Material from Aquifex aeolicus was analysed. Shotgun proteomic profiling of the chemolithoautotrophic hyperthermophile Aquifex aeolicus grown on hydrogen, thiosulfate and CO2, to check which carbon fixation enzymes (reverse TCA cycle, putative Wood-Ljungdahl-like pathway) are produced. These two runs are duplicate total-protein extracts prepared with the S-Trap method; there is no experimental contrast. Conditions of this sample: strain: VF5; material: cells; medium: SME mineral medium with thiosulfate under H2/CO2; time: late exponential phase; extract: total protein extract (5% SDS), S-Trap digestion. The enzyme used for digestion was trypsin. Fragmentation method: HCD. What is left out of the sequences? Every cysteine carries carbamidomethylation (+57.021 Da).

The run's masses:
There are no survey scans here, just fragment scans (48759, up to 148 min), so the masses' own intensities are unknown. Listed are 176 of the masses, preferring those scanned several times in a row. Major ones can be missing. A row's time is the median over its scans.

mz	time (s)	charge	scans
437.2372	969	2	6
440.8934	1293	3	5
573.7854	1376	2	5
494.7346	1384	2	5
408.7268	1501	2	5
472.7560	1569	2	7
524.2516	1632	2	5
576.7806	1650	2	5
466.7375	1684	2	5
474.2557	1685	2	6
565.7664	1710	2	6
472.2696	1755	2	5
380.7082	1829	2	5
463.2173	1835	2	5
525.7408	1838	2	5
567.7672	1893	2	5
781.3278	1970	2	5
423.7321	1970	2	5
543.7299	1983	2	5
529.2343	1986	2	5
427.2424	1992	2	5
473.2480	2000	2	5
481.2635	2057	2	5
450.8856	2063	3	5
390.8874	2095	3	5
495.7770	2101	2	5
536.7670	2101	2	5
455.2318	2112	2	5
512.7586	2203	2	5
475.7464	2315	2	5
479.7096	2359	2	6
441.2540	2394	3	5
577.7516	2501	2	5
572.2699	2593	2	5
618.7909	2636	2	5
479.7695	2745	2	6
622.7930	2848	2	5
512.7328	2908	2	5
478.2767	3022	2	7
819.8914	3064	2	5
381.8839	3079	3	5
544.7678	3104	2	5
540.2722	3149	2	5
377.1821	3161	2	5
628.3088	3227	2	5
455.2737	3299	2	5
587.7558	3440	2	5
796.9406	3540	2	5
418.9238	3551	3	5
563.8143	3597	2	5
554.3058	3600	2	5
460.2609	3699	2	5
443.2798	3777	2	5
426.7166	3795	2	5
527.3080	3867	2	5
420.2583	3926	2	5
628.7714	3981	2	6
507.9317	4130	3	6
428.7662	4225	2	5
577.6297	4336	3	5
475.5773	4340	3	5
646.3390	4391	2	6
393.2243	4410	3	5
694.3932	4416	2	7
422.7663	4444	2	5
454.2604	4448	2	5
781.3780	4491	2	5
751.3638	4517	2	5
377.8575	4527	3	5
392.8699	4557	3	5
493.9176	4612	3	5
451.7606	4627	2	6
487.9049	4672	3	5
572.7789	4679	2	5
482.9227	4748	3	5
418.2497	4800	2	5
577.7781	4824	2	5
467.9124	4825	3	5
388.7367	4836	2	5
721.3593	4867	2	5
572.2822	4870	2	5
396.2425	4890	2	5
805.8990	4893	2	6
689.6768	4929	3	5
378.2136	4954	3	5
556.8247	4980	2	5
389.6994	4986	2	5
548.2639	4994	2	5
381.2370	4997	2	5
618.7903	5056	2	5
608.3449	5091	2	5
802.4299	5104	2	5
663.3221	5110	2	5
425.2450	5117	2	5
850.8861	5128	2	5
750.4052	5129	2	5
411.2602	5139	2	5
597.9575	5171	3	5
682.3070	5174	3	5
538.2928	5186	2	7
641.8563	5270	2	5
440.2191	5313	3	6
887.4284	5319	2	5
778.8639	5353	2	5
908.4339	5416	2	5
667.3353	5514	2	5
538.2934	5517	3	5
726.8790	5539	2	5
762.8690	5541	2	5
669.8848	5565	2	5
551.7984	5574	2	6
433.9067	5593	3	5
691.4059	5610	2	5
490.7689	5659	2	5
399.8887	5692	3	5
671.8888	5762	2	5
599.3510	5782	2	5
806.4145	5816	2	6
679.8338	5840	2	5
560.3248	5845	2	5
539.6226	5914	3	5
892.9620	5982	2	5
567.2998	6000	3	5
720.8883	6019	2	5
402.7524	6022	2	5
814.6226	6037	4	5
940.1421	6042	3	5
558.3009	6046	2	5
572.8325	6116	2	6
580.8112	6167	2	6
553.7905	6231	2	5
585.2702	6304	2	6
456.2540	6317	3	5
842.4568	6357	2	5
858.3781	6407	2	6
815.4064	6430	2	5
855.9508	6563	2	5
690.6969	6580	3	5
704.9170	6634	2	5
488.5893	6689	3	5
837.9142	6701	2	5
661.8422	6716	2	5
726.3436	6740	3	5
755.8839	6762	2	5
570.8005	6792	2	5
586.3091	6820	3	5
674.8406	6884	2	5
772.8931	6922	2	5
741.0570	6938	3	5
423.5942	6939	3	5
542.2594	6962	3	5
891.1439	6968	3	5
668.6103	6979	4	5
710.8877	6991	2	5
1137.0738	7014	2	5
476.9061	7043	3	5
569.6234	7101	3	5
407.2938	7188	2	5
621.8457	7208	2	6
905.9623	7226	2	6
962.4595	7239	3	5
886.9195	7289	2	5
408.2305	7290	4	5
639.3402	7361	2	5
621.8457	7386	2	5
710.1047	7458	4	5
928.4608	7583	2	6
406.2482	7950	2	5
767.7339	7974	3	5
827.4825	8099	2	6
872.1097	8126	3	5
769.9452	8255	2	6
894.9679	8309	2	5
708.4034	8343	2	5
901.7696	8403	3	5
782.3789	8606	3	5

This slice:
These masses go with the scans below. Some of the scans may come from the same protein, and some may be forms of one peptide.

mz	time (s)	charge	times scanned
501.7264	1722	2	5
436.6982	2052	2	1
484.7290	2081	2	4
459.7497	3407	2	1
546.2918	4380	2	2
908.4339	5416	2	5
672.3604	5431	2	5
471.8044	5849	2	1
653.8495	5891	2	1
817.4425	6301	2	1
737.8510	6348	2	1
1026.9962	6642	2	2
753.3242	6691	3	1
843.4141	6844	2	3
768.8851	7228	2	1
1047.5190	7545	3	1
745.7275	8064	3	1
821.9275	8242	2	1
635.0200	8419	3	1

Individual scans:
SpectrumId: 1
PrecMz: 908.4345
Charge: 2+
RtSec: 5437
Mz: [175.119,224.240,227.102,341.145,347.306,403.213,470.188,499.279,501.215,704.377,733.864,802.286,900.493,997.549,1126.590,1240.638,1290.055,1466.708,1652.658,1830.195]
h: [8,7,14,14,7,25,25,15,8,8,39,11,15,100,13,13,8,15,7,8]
Interpretation: GEYPENEPPVTTVPMR (confidence 0.99)
Ion assignments: 175.119 y1, 227.102 internal PE, 341.145 internal PEN, 403.213 y3, 470.188 internal PENE, 499.279 y9^2+, 704.377 y6, 733.864 y13^2+, 802.286 b7-NH3, 900.493 y8, 997.549 y9, 1126.590 y10, 1240.638 y11, 1466.708 y13

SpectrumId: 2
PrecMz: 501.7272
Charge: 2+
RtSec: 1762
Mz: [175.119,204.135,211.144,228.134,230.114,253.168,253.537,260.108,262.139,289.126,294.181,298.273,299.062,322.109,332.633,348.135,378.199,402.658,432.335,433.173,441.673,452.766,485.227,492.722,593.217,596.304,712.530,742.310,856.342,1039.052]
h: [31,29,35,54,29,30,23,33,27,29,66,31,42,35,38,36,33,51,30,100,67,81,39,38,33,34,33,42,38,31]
Interpretation: no reliable match

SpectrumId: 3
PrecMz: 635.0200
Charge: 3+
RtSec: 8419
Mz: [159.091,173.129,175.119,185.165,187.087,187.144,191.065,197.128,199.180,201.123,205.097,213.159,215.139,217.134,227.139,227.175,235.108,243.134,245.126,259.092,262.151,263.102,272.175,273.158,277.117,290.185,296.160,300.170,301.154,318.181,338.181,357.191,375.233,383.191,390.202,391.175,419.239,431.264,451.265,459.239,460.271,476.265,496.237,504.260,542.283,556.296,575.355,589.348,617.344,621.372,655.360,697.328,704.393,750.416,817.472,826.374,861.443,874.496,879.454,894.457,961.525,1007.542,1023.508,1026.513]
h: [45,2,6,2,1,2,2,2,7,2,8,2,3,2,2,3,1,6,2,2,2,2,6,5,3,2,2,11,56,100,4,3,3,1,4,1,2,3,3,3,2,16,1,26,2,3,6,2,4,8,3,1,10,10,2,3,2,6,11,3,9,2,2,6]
Interpretation: IIEEAVSTVSGIESIISR (confidence 0.90)
Ion assignments: 175.119 y1, 199.180 a2, 227.175 b2, 245.126 y2-NH3, 262.151 y2, 375.233 y3, 556.296 b5, 575.355 y5, 655.360 b6, 704.393 y6, 817.472 y7, 874.496 y8, 961.525 y9

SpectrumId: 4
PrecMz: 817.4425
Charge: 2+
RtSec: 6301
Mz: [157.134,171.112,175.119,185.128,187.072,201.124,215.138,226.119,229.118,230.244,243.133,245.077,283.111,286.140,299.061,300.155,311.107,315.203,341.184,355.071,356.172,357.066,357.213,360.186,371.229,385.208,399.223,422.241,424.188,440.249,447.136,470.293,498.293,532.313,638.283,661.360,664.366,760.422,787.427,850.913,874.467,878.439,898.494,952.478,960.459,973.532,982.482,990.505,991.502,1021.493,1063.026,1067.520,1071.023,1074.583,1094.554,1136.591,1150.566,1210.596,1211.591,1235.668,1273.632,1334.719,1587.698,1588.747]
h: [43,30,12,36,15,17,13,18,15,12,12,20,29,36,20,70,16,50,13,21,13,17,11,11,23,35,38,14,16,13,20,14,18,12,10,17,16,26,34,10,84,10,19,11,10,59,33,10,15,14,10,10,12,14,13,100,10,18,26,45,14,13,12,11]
Interpretation: IGEVVYVSGQNIEVK (confidence 0.99)
Ion assignments: 171.112 b2, 187.072 internal GE, 201.124 internal EV-CO, 215.138 internal IE-CO, 229.118 internal EV, 243.133 internal IE, 286.140 internal GEV, 300.155 b3, 357.213 y3-H2O, 371.229 a4, 385.208 y7-H2O^2+, 399.223 b4, 470.293 y4-H2O, 498.293 b5, 661.360 b6, 760.422 b7, 787.427 y7, 874.467 y8, 973.532 y9, 1136.591 y10, 1235.668 y11, 1334.719 y12

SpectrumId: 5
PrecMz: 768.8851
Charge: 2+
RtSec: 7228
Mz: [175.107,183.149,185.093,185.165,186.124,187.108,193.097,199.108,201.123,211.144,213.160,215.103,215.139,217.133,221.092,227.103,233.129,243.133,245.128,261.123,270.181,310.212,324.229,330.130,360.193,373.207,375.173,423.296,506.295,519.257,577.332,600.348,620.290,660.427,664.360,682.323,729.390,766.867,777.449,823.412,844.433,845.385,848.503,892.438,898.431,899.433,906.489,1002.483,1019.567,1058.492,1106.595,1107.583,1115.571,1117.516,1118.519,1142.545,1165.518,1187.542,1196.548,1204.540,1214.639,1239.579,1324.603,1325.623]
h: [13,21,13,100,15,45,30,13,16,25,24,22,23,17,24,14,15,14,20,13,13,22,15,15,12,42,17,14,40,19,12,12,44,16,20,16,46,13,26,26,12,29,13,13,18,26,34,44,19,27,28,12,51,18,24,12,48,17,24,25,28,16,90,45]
Interpretation: DVDTSLELSAPYVK (confidence 0.90)
Ion assignments: 187.108 a2, 215.103 b2, 330.130 b3, 506.295 y4, 577.332 y5, 664.360 y6, 777.449 y7, 906.489 y8, 1019.567 y9, 1106.595 y10

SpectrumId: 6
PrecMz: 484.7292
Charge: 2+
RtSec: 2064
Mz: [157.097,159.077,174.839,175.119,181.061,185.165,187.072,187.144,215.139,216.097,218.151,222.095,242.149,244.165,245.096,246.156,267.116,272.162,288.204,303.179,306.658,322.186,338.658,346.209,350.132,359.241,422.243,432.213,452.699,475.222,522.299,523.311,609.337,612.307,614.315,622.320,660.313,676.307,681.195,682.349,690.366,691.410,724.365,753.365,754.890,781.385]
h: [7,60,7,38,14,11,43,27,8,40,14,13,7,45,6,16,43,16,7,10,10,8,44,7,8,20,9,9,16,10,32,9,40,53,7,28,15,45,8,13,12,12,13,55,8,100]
Interpretation: SQMAEGFAK (confidence 0.99)
Ion assignments: 216.097 b2, 218.151 y2, 422.243 y4, 432.213 y8-H2O^2+, 622.320 y6, 753.365 y7

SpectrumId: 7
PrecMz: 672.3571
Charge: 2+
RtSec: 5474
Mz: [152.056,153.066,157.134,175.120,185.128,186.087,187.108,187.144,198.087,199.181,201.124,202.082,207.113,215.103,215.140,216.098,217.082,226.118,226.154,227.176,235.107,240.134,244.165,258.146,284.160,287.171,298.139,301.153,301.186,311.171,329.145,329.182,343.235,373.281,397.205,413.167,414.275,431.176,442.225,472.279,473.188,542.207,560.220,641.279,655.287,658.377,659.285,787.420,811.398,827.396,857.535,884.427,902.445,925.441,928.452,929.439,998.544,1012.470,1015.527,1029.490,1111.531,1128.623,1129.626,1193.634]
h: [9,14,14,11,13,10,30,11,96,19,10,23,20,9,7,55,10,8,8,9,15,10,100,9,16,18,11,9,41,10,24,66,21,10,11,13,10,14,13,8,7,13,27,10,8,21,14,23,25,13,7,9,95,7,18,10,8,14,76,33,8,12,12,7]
Interpretation: GSALIDESVEVPK (confidence 0.99)
Ion assignments: 157.134 internal AL-CO, 185.128 internal AL, 187.108 internal SV, 198.087 b3-H2O, 199.181 internal LI-CO, 216.098 b3, 217.082 internal ES, 226.154 y2-H2O, 227.176 internal LI, 244.165 y2, 301.186 a4, 311.171 b4-H2O, 329.182 b4, 343.235 y3, 431.176 internal DESV, 472.279 y4, 658.377 y6, 787.420 y7, 884.427 y8-H2O, 902.445 y8, 1015.527 y9, 1128.623 y10, 1129.626 y10 iso1

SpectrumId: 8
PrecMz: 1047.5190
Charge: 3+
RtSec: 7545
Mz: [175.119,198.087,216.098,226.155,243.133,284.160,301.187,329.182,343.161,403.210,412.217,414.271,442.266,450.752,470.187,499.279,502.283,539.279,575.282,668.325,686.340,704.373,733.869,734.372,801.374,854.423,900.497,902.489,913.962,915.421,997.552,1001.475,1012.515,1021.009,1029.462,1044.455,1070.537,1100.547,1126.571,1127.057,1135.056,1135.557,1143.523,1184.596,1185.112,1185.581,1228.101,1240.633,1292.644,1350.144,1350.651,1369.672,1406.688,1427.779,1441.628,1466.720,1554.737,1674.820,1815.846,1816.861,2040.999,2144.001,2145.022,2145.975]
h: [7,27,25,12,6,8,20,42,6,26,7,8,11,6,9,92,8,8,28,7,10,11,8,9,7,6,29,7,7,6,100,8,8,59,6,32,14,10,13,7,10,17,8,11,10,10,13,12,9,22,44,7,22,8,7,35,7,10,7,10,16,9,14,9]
Against scan 1, this peptide measures about 1324.68 Da heavier. Shared peaks include scan 1's y3, y6, y8, y9, y9^2+, y11, y13 and y13^2+.
Interpretation: GSALIDESVEVPKGEYPENEPPVTTVPMR (confidence 0.99)
Ion assignments: 175.119 y1, 198.087 b3-H2O, 216.098 b3, 226.155 internal PK, 243.133 y4-NH3^2+, 301.187 a4, 329.182 b4, 403.210 y3, 412.217 internal PKGE, 414.271 a5, 442.266 b5, 450.752 y8^2+, 470.187 internal PENE, 499.279 y9^2+, 502.283 y4, 539.279 b6-H2O, 575.282 internal PKGEY, 668.325 b7-H2O, 686.340 b7, 704.373 y6, 733.869 y13^2+, 734.372 y13^2+ iso1, 854.423 b9-H2O, 900.497 y8, 997.552 y9, 1001.475 b10, 1021.009 y18^2+, 1070.537 y19^2+, 1100.547 b11, 1135.056 y20^2+, 1135.557 y20^2+ iso1, 1184.596 y21^2+, 1228.101 y22^2+, 1240.633 y11, 1292.644 y23^2+, 1350.144 y24^2+, 1350.651 y24^2+ iso1, 1369.672 y12, 1406.688 y25^2+, 1466.720 y13, 1674.820 b16, 1815.846 y16, 1816.861 y16 iso1, 2040.999 y18, 2144.001 b20, 2145.022 b20 iso1

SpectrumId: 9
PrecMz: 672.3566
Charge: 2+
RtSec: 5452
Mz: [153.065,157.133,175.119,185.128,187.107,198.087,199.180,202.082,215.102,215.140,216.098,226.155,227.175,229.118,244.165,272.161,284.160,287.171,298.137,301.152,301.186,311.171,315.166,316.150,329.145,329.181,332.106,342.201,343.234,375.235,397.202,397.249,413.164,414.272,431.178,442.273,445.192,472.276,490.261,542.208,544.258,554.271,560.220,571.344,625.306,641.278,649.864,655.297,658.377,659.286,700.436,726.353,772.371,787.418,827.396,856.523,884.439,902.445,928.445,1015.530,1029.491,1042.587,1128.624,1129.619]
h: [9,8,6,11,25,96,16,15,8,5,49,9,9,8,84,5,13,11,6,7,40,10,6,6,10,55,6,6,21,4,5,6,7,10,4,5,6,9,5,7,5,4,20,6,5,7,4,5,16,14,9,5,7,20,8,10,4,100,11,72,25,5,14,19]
The same precursor as scan 7 and at about the same time. The peaks in common include scan 7's y2, y3, y4, y6, y7, y8, y9 and y10.
Interpretation: GSALIDESVEVPK (confidence 0.99)
Ion assignments: 157.133 internal AL-CO, 185.128 internal AL, 187.107 internal SV, 198.087 b3-H2O, 199.180 internal LI-CO, 216.098 b3, 226.155 y2-H2O, 227.175 internal LI, 229.118 internal ID, 244.165 y2, 272.161 internal SAL, 298.137 internal ESV-H2O, 301.186 a4, 311.171 b4-H2O, 316.150 internal ESV, 329.181 b4, 332.106 internal DES, 342.201 internal LID, 343.234 y3, 431.178 internal DESV, 445.192 internal IDES, 472.276 y4, 571.344 y5, 658.377 y6, 787.418 y7, 884.439 y8-H2O, 902.445 y8, 1015.530 y9, 1128.624 y10, 1129.619 y10 iso1
Likely co-fragmented peptide: SGGLTTTTAEMFK (2+), giving 202.082 b3, 315.166 b4, 726.353 y6, 827.396 y7, 928.445 y8, 1029.491 y9

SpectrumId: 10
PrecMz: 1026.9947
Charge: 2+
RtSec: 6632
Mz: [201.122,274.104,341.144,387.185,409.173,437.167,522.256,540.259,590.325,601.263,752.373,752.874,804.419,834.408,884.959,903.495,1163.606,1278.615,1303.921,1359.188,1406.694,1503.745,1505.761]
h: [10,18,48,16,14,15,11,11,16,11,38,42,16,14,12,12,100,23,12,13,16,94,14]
Interpretation: ISADYPGADPYVVDTNVTR (confidence 0.99)
Ion assignments: 201.122 b2, 274.104 internal SAD, 341.144 internal PGAD, 387.185 b4, 437.167 internal SADY, 590.325 y5, 601.263 internal PGADPY, 752.373 y14^2+, 752.874 y14^2+ iso1, 804.419 y7, 903.495 y8, 1163.606 y10, 1278.615 y11, 1406.694 y13, 1503.745 y14

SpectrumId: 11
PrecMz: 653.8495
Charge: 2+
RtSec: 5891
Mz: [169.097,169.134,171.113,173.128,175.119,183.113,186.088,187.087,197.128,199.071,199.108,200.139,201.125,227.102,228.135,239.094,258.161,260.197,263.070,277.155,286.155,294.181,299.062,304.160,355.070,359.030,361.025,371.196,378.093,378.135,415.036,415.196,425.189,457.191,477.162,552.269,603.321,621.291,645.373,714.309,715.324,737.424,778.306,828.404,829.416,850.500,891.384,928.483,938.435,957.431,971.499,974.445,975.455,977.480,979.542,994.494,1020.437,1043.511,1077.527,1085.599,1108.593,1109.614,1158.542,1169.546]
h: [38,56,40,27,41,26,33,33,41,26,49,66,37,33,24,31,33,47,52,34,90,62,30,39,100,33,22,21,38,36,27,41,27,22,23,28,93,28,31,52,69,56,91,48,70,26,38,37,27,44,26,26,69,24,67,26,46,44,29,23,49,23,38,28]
Interpretation: TPEELSNLYIK (confidence 0.99)
Ion assignments: 171.113 a2, 199.108 b2, 260.197 y2, 457.191 b4, 552.269 b5-H2O, 603.321 y10^2+, 737.424 y6, 850.500 y7, 979.542 y8, 1108.593 y9

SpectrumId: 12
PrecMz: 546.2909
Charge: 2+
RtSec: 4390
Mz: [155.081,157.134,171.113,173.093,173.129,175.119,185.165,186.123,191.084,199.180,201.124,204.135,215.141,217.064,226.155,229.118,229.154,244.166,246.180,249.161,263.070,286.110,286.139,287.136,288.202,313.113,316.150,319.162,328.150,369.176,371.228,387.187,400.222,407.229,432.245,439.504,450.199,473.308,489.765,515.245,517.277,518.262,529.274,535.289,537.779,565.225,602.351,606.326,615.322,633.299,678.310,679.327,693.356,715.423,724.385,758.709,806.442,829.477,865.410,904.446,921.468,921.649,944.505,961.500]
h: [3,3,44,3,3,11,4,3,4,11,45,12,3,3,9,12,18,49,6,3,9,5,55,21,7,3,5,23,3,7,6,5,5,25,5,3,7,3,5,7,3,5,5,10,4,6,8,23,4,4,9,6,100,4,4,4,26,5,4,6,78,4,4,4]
Interpretation: GIDISAQYPK (confidence 0.99)
Ion assignments: 171.113 b2, 173.129 internal IS-CO, 201.124 internal IS, 226.155 y2-H2O, 229.118 internal ID, 244.166 y2, 286.139 b3, 287.136 internal SAQ, 316.150 internal DIS, 387.187 internal DISA, 400.222 internal ISAQ, 407.229 y3, 450.199 internal SAQY, 517.277 y4-H2O, 518.262 y4-NH3, 535.289 y4, 537.779 prec-NH3^2+, 606.326 y5, 693.356 y6, 806.442 y7, 904.446 y8-NH3, 921.468 y8

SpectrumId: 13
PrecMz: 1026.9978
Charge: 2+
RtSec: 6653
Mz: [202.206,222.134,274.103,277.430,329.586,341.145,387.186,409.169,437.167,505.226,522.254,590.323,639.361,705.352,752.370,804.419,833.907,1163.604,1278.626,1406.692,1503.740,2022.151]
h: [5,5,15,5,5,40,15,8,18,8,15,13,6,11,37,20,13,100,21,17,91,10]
The same precursor as scan 10 and at about the same time. The peaks in common include that scan's b4, y5, y7, y10, y11, y13, y14 and y14^2+.
Interpretation: ISADYPGADPYVVDTNVTR (confidence 0.90)
Ion assignments: 274.103 internal SAD, 341.145 internal PGAD, 387.186 b4, 437.167 internal SADY, 590.323 y5, 705.352 y6, 752.370 y14^2+, 804.419 y7, 833.907 y15^2+, 1163.604 y10, 1278.626 y11, 1406.692 y13, 1503.740 y14

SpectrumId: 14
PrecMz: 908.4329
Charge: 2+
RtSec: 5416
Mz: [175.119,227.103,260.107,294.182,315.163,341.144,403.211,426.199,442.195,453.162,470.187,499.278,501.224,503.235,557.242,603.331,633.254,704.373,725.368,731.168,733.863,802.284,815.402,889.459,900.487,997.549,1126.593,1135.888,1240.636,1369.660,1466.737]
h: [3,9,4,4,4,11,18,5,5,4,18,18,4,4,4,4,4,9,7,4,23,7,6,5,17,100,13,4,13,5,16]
The same precursor as scan 1 and at about the same time. Recurring here: scan 1's y6, y8, y9, y9^2+, y10, y11, y13 and y13^2+.
Interpretation: GEYPENEPPVTTVPMR (confidence 0.99)
Ion assignments: 175.119 y1, 227.103 internal PE, 294.182 internal PPV, 341.144 internal PEN, 403.211 y3, 470.187 internal PENE, 499.278 y9^2+, 603.331 y5, 704.373 y6, 733.863 y13^2+, 802.284 b7-NH3, 815.402 y14^2+, 900.487 y8, 997.549 y9, 1126.593 y10, 1240.636 y11, 1369.660 y12, 1466.737 y13

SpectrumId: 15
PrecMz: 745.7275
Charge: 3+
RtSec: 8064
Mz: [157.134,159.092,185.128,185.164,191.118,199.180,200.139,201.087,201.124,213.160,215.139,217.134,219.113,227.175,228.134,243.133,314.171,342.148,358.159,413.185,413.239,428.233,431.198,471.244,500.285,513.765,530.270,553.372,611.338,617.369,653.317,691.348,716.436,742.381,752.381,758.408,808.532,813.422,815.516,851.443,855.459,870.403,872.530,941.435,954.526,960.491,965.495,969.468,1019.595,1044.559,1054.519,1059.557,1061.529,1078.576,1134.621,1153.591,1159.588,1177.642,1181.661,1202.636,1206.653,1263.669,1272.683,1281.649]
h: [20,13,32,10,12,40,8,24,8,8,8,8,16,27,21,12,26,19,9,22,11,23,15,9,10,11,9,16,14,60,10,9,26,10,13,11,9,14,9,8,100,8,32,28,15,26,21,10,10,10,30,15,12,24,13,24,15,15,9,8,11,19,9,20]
Interpretation: LAEVEDHFIVQVPFYTSLK (confidence 0.99)
Ion assignments: 157.134 a2, 185.128 b2, 314.171 b3, 358.159 internal EVE, 413.239 b4, 428.233 y7^2+, 611.338 y5, 758.408 y6, 855.459 y7, 941.435 b8, 954.526 y8, 1054.519 b9, 1153.591 b10, 1181.661 y10, 1281.649 b11
Likely co-fragmented peptide: EAIVINVVYDIDK (2+), giving 201.087 b2, 653.317 y5, 752.381 y6, 965.495 y8, 1078.576 y9, 1177.642 y10

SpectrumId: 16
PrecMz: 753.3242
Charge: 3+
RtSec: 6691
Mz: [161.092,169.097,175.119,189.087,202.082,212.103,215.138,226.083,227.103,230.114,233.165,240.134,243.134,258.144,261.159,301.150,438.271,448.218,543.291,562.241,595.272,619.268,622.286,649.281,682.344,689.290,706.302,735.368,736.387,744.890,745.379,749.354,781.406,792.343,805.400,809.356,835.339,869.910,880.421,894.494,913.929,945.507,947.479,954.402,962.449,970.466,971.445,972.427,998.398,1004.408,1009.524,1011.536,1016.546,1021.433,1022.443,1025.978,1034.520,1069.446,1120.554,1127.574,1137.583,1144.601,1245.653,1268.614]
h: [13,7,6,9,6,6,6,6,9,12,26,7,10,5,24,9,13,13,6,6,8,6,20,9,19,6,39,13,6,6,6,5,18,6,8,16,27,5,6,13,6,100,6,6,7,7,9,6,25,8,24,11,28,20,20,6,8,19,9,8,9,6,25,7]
Interpretation: QEHWDLPDPAAYEGSEEER (confidence 0.99)
Ion assignments: 175.119 y1, 230.114 a2, 240.134 internal PAA, 562.241 y4, 595.272 b10^2+, 619.268 y11^2+, 649.281 y5, 706.302 y6, 792.343 b6-NH3, 809.356 b6, 835.339 y7, 998.398 y8, 1004.408 b8-NH3, 1021.433 b8, 1022.443 b8 iso1, 1069.446 y9
Likely co-fragmented peptide: TSQNSELNNMQDLVEDYKK (3+), giving 189.087 b2, 438.271 y3, 682.344 y5, 781.406 y6, 894.494 y7, 1009.524 y8, 1137.583 y9, 1268.614 y10

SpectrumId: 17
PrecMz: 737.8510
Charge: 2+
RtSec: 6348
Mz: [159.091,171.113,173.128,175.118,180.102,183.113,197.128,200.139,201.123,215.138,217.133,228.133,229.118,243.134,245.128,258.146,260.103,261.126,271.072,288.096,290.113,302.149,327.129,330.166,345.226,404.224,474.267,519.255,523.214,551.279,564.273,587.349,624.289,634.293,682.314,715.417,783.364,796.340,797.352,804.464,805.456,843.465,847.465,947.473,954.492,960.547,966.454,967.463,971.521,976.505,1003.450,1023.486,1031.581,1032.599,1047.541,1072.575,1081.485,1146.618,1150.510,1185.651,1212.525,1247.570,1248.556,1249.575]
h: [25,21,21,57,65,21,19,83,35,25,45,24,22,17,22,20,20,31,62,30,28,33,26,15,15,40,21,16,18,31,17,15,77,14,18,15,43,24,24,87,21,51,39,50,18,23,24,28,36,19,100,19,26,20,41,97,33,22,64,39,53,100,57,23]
Interpretation: NLPFGYTYDTAGR (confidence 0.99)
Ion assignments: 175.118 y1, 200.139 a2, 228.133 b2, 302.149 internal PFG, 404.224 y4, 519.255 y5, 624.289 y11^2+, 682.314 y6, 783.364 y7, 1003.450 y9, 1150.510 y10, 1247.570 y11

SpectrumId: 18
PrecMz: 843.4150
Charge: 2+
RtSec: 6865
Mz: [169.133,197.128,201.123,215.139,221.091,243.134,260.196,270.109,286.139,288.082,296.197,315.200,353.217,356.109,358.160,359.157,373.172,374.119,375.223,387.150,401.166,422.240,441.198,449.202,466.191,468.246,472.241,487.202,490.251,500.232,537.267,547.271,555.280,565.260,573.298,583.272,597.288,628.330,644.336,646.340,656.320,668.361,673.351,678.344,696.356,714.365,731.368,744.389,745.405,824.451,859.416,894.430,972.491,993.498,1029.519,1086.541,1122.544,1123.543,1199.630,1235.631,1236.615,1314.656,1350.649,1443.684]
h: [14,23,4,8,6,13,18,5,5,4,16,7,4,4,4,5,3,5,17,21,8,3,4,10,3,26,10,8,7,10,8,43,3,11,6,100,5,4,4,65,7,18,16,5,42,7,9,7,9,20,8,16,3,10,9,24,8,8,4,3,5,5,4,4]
Interpretation: YGLDLEVYSAGSNPAK picked at isotope +2 (confidence 0.90)
Ion assignments: 201.123 y2-NH3, 221.091 b2, 315.200 y3, 449.202 b4, 573.298 y6, 644.336 y7, 731.368 y8, 894.430 y9, 993.498 y10, 1122.544 y11, 1123.543 y11 iso1, 1235.631 y12, 1350.649 y13

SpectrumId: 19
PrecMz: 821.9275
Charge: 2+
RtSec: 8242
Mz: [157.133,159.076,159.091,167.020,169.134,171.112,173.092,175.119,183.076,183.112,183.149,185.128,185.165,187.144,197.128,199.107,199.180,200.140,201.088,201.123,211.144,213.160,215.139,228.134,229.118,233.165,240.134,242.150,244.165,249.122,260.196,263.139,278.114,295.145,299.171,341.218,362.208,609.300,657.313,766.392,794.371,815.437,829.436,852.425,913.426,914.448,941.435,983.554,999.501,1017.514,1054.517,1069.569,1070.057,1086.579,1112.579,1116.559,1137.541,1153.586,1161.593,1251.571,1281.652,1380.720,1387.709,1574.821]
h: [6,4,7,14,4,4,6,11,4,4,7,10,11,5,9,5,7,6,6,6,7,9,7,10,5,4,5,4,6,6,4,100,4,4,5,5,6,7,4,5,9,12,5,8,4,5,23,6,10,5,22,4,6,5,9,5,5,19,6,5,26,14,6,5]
Compared with scan 15, this peptide measures about 592.32 Da lighter. Shared peaks include scan 15's b2, b8, b9, b10 and b11. Moved by the same mass: that scan's y7 to 263.139 (y2 here), y8 to 362.208 (y3 here).
Interpretation: LAEVEDHFIVQVPF (confidence 0.99)
Ion assignments: 157.133 a2, 169.134 internal VP-CO, 173.092 internal AE-CO, 183.076 internal AE-H2O, 185.128 b2, 185.165 internal IV-CO, 197.128 internal VP, 200.140 internal VQ-CO, 201.088 internal AE, 201.123 internal EV-CO, 213.160 internal IV, 228.134 internal VQ, 229.118 internal EV, 263.139 y2, 341.218 internal IVQ, 362.208 y3, 657.313 b6, 794.371 b7, 941.435 b8, 1054.517 b9, 1153.586 b10, 1281.652 b11, 1380.720 b12

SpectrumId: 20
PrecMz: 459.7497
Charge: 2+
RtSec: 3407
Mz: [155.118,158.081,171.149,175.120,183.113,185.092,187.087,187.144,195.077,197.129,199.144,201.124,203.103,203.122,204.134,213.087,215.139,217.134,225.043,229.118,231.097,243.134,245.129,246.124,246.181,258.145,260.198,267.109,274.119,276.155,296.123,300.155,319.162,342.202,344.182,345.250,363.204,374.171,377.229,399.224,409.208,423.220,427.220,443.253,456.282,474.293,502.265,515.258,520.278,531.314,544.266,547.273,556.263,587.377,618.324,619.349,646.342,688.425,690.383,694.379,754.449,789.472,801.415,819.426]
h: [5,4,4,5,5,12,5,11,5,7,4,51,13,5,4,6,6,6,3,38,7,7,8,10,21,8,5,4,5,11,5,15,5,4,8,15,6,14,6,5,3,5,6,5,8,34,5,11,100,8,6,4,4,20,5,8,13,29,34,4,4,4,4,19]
Interpretation: ELGVPFEK (confidence 0.99)
Ion assignments: 215.139 a2, 243.134 b2, 258.145 y2-H2O, 276.155 y2, 300.155 b3, 374.171 internal PFE, 399.224 b4, 423.220 y3, 502.265 y4-H2O, 520.278 y4, 619.349 y5

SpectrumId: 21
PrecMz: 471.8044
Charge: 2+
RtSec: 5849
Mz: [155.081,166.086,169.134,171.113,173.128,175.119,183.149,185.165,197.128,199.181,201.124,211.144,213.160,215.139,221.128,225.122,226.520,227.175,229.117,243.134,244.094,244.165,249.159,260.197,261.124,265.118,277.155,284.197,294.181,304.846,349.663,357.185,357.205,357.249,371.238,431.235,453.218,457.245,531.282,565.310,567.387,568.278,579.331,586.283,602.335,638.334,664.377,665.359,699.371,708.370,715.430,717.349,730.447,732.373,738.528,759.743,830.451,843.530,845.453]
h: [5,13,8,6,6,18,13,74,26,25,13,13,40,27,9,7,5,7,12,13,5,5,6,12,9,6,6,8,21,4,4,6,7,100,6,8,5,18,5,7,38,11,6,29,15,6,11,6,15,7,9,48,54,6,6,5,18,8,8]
Interpretation: VLYPIPLK (confidence 0.99)
Ion assignments: 185.165 a2, 213.160 b2, 260.197 y2, 284.197 y5^2+, 357.249 y3, 567.387 y5, 730.447 y6, 843.530 y7

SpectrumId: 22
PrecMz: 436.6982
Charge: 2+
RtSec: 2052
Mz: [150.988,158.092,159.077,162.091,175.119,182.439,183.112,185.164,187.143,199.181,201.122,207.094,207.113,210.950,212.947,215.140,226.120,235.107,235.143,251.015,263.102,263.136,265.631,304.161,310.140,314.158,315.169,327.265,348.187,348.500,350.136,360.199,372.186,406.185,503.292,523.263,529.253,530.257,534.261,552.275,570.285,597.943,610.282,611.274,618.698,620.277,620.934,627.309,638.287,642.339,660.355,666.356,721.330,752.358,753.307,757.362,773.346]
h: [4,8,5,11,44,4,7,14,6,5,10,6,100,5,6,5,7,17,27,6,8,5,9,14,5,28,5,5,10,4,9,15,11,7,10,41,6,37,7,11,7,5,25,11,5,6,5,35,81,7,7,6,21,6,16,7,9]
Interpretation: SFDYGQR (confidence 0.90)
Ion assignments: 158.092 y1-NH3, 175.119 y1, 207.113 a2, 235.107 b2, 350.136 b3, 360.199 y3, 523.263 y4, 620.277 y5-H2O, 638.287 y5

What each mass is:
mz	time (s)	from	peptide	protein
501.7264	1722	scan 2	not assigned	-
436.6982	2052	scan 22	SFDYGQR	queC
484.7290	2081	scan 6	SQMAEGFAK	arsC
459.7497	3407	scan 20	ELGVPFEK	queC
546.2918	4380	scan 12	GIDISAQYPK	arsC
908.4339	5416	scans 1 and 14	GEYPENEPPVTTVPMR	queC
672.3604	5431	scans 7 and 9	GSALIDESVEVPK	queC
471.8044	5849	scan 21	VLYPIPLK	Fibronectin type-III domain-containing protein (O67471)
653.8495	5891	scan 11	TPEELSNLYIK	acrD4
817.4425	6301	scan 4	IGEVVYVSGQNIEVK	Fibronectin type-III domain-containing protein (O67471)
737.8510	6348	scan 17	NLPFGYTYDTAGR	acrD4
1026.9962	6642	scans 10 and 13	ISADYPGADPYVVDTNVTR	acrD4
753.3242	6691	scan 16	QEHWDLPDPAAYEGSEEER	arsC
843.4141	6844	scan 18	YGLDLEVYSAGSNPAK picked at isotope +2	arsC
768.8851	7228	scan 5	DVDTSLELSAPYVK	acrD4
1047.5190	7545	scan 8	GSALIDESVEVPKGEYPENEPPVTTVPMR	queC
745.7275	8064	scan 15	LAEVEDHFIVQVPFYTSLK	queC
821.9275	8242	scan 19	LAEVEDHFIVQVPF	queC
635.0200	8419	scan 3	IIEEAVSTVSGIESIISR	acrD4

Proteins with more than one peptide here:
- Scans 1, 7, 8, 9, 14, 15, 19, 20 and 22: 7 peptides of 7-cyano-7-deazaguanine synthase (queC, O67003). These scans cover residues 35-41, 55-102 and 182-189 of its 218 residues.
- Scans 3, 5, 10, 11, 13 and 17: 5 peptides of Cation efflux (AcrB/AcrD/AcrF family) (acrD4, O66977). These scans cover residues 45-81, 234-244, 682-695 and 817-829 of its 1000 residues.
- Scans 4 and 21: 2 peptides of Fibronectin type-III domain-containing protein (aq_1501, O67471). These scans cover residues 32-46 and 118-125 of its 256 residues.
- Scans 6, 12, 16 and 18: 4 peptides of Arsenate reductase (arsC, O66910). These scans cover residues 14-22, 28-43, 57-66 and 98-116 of its 144 residues.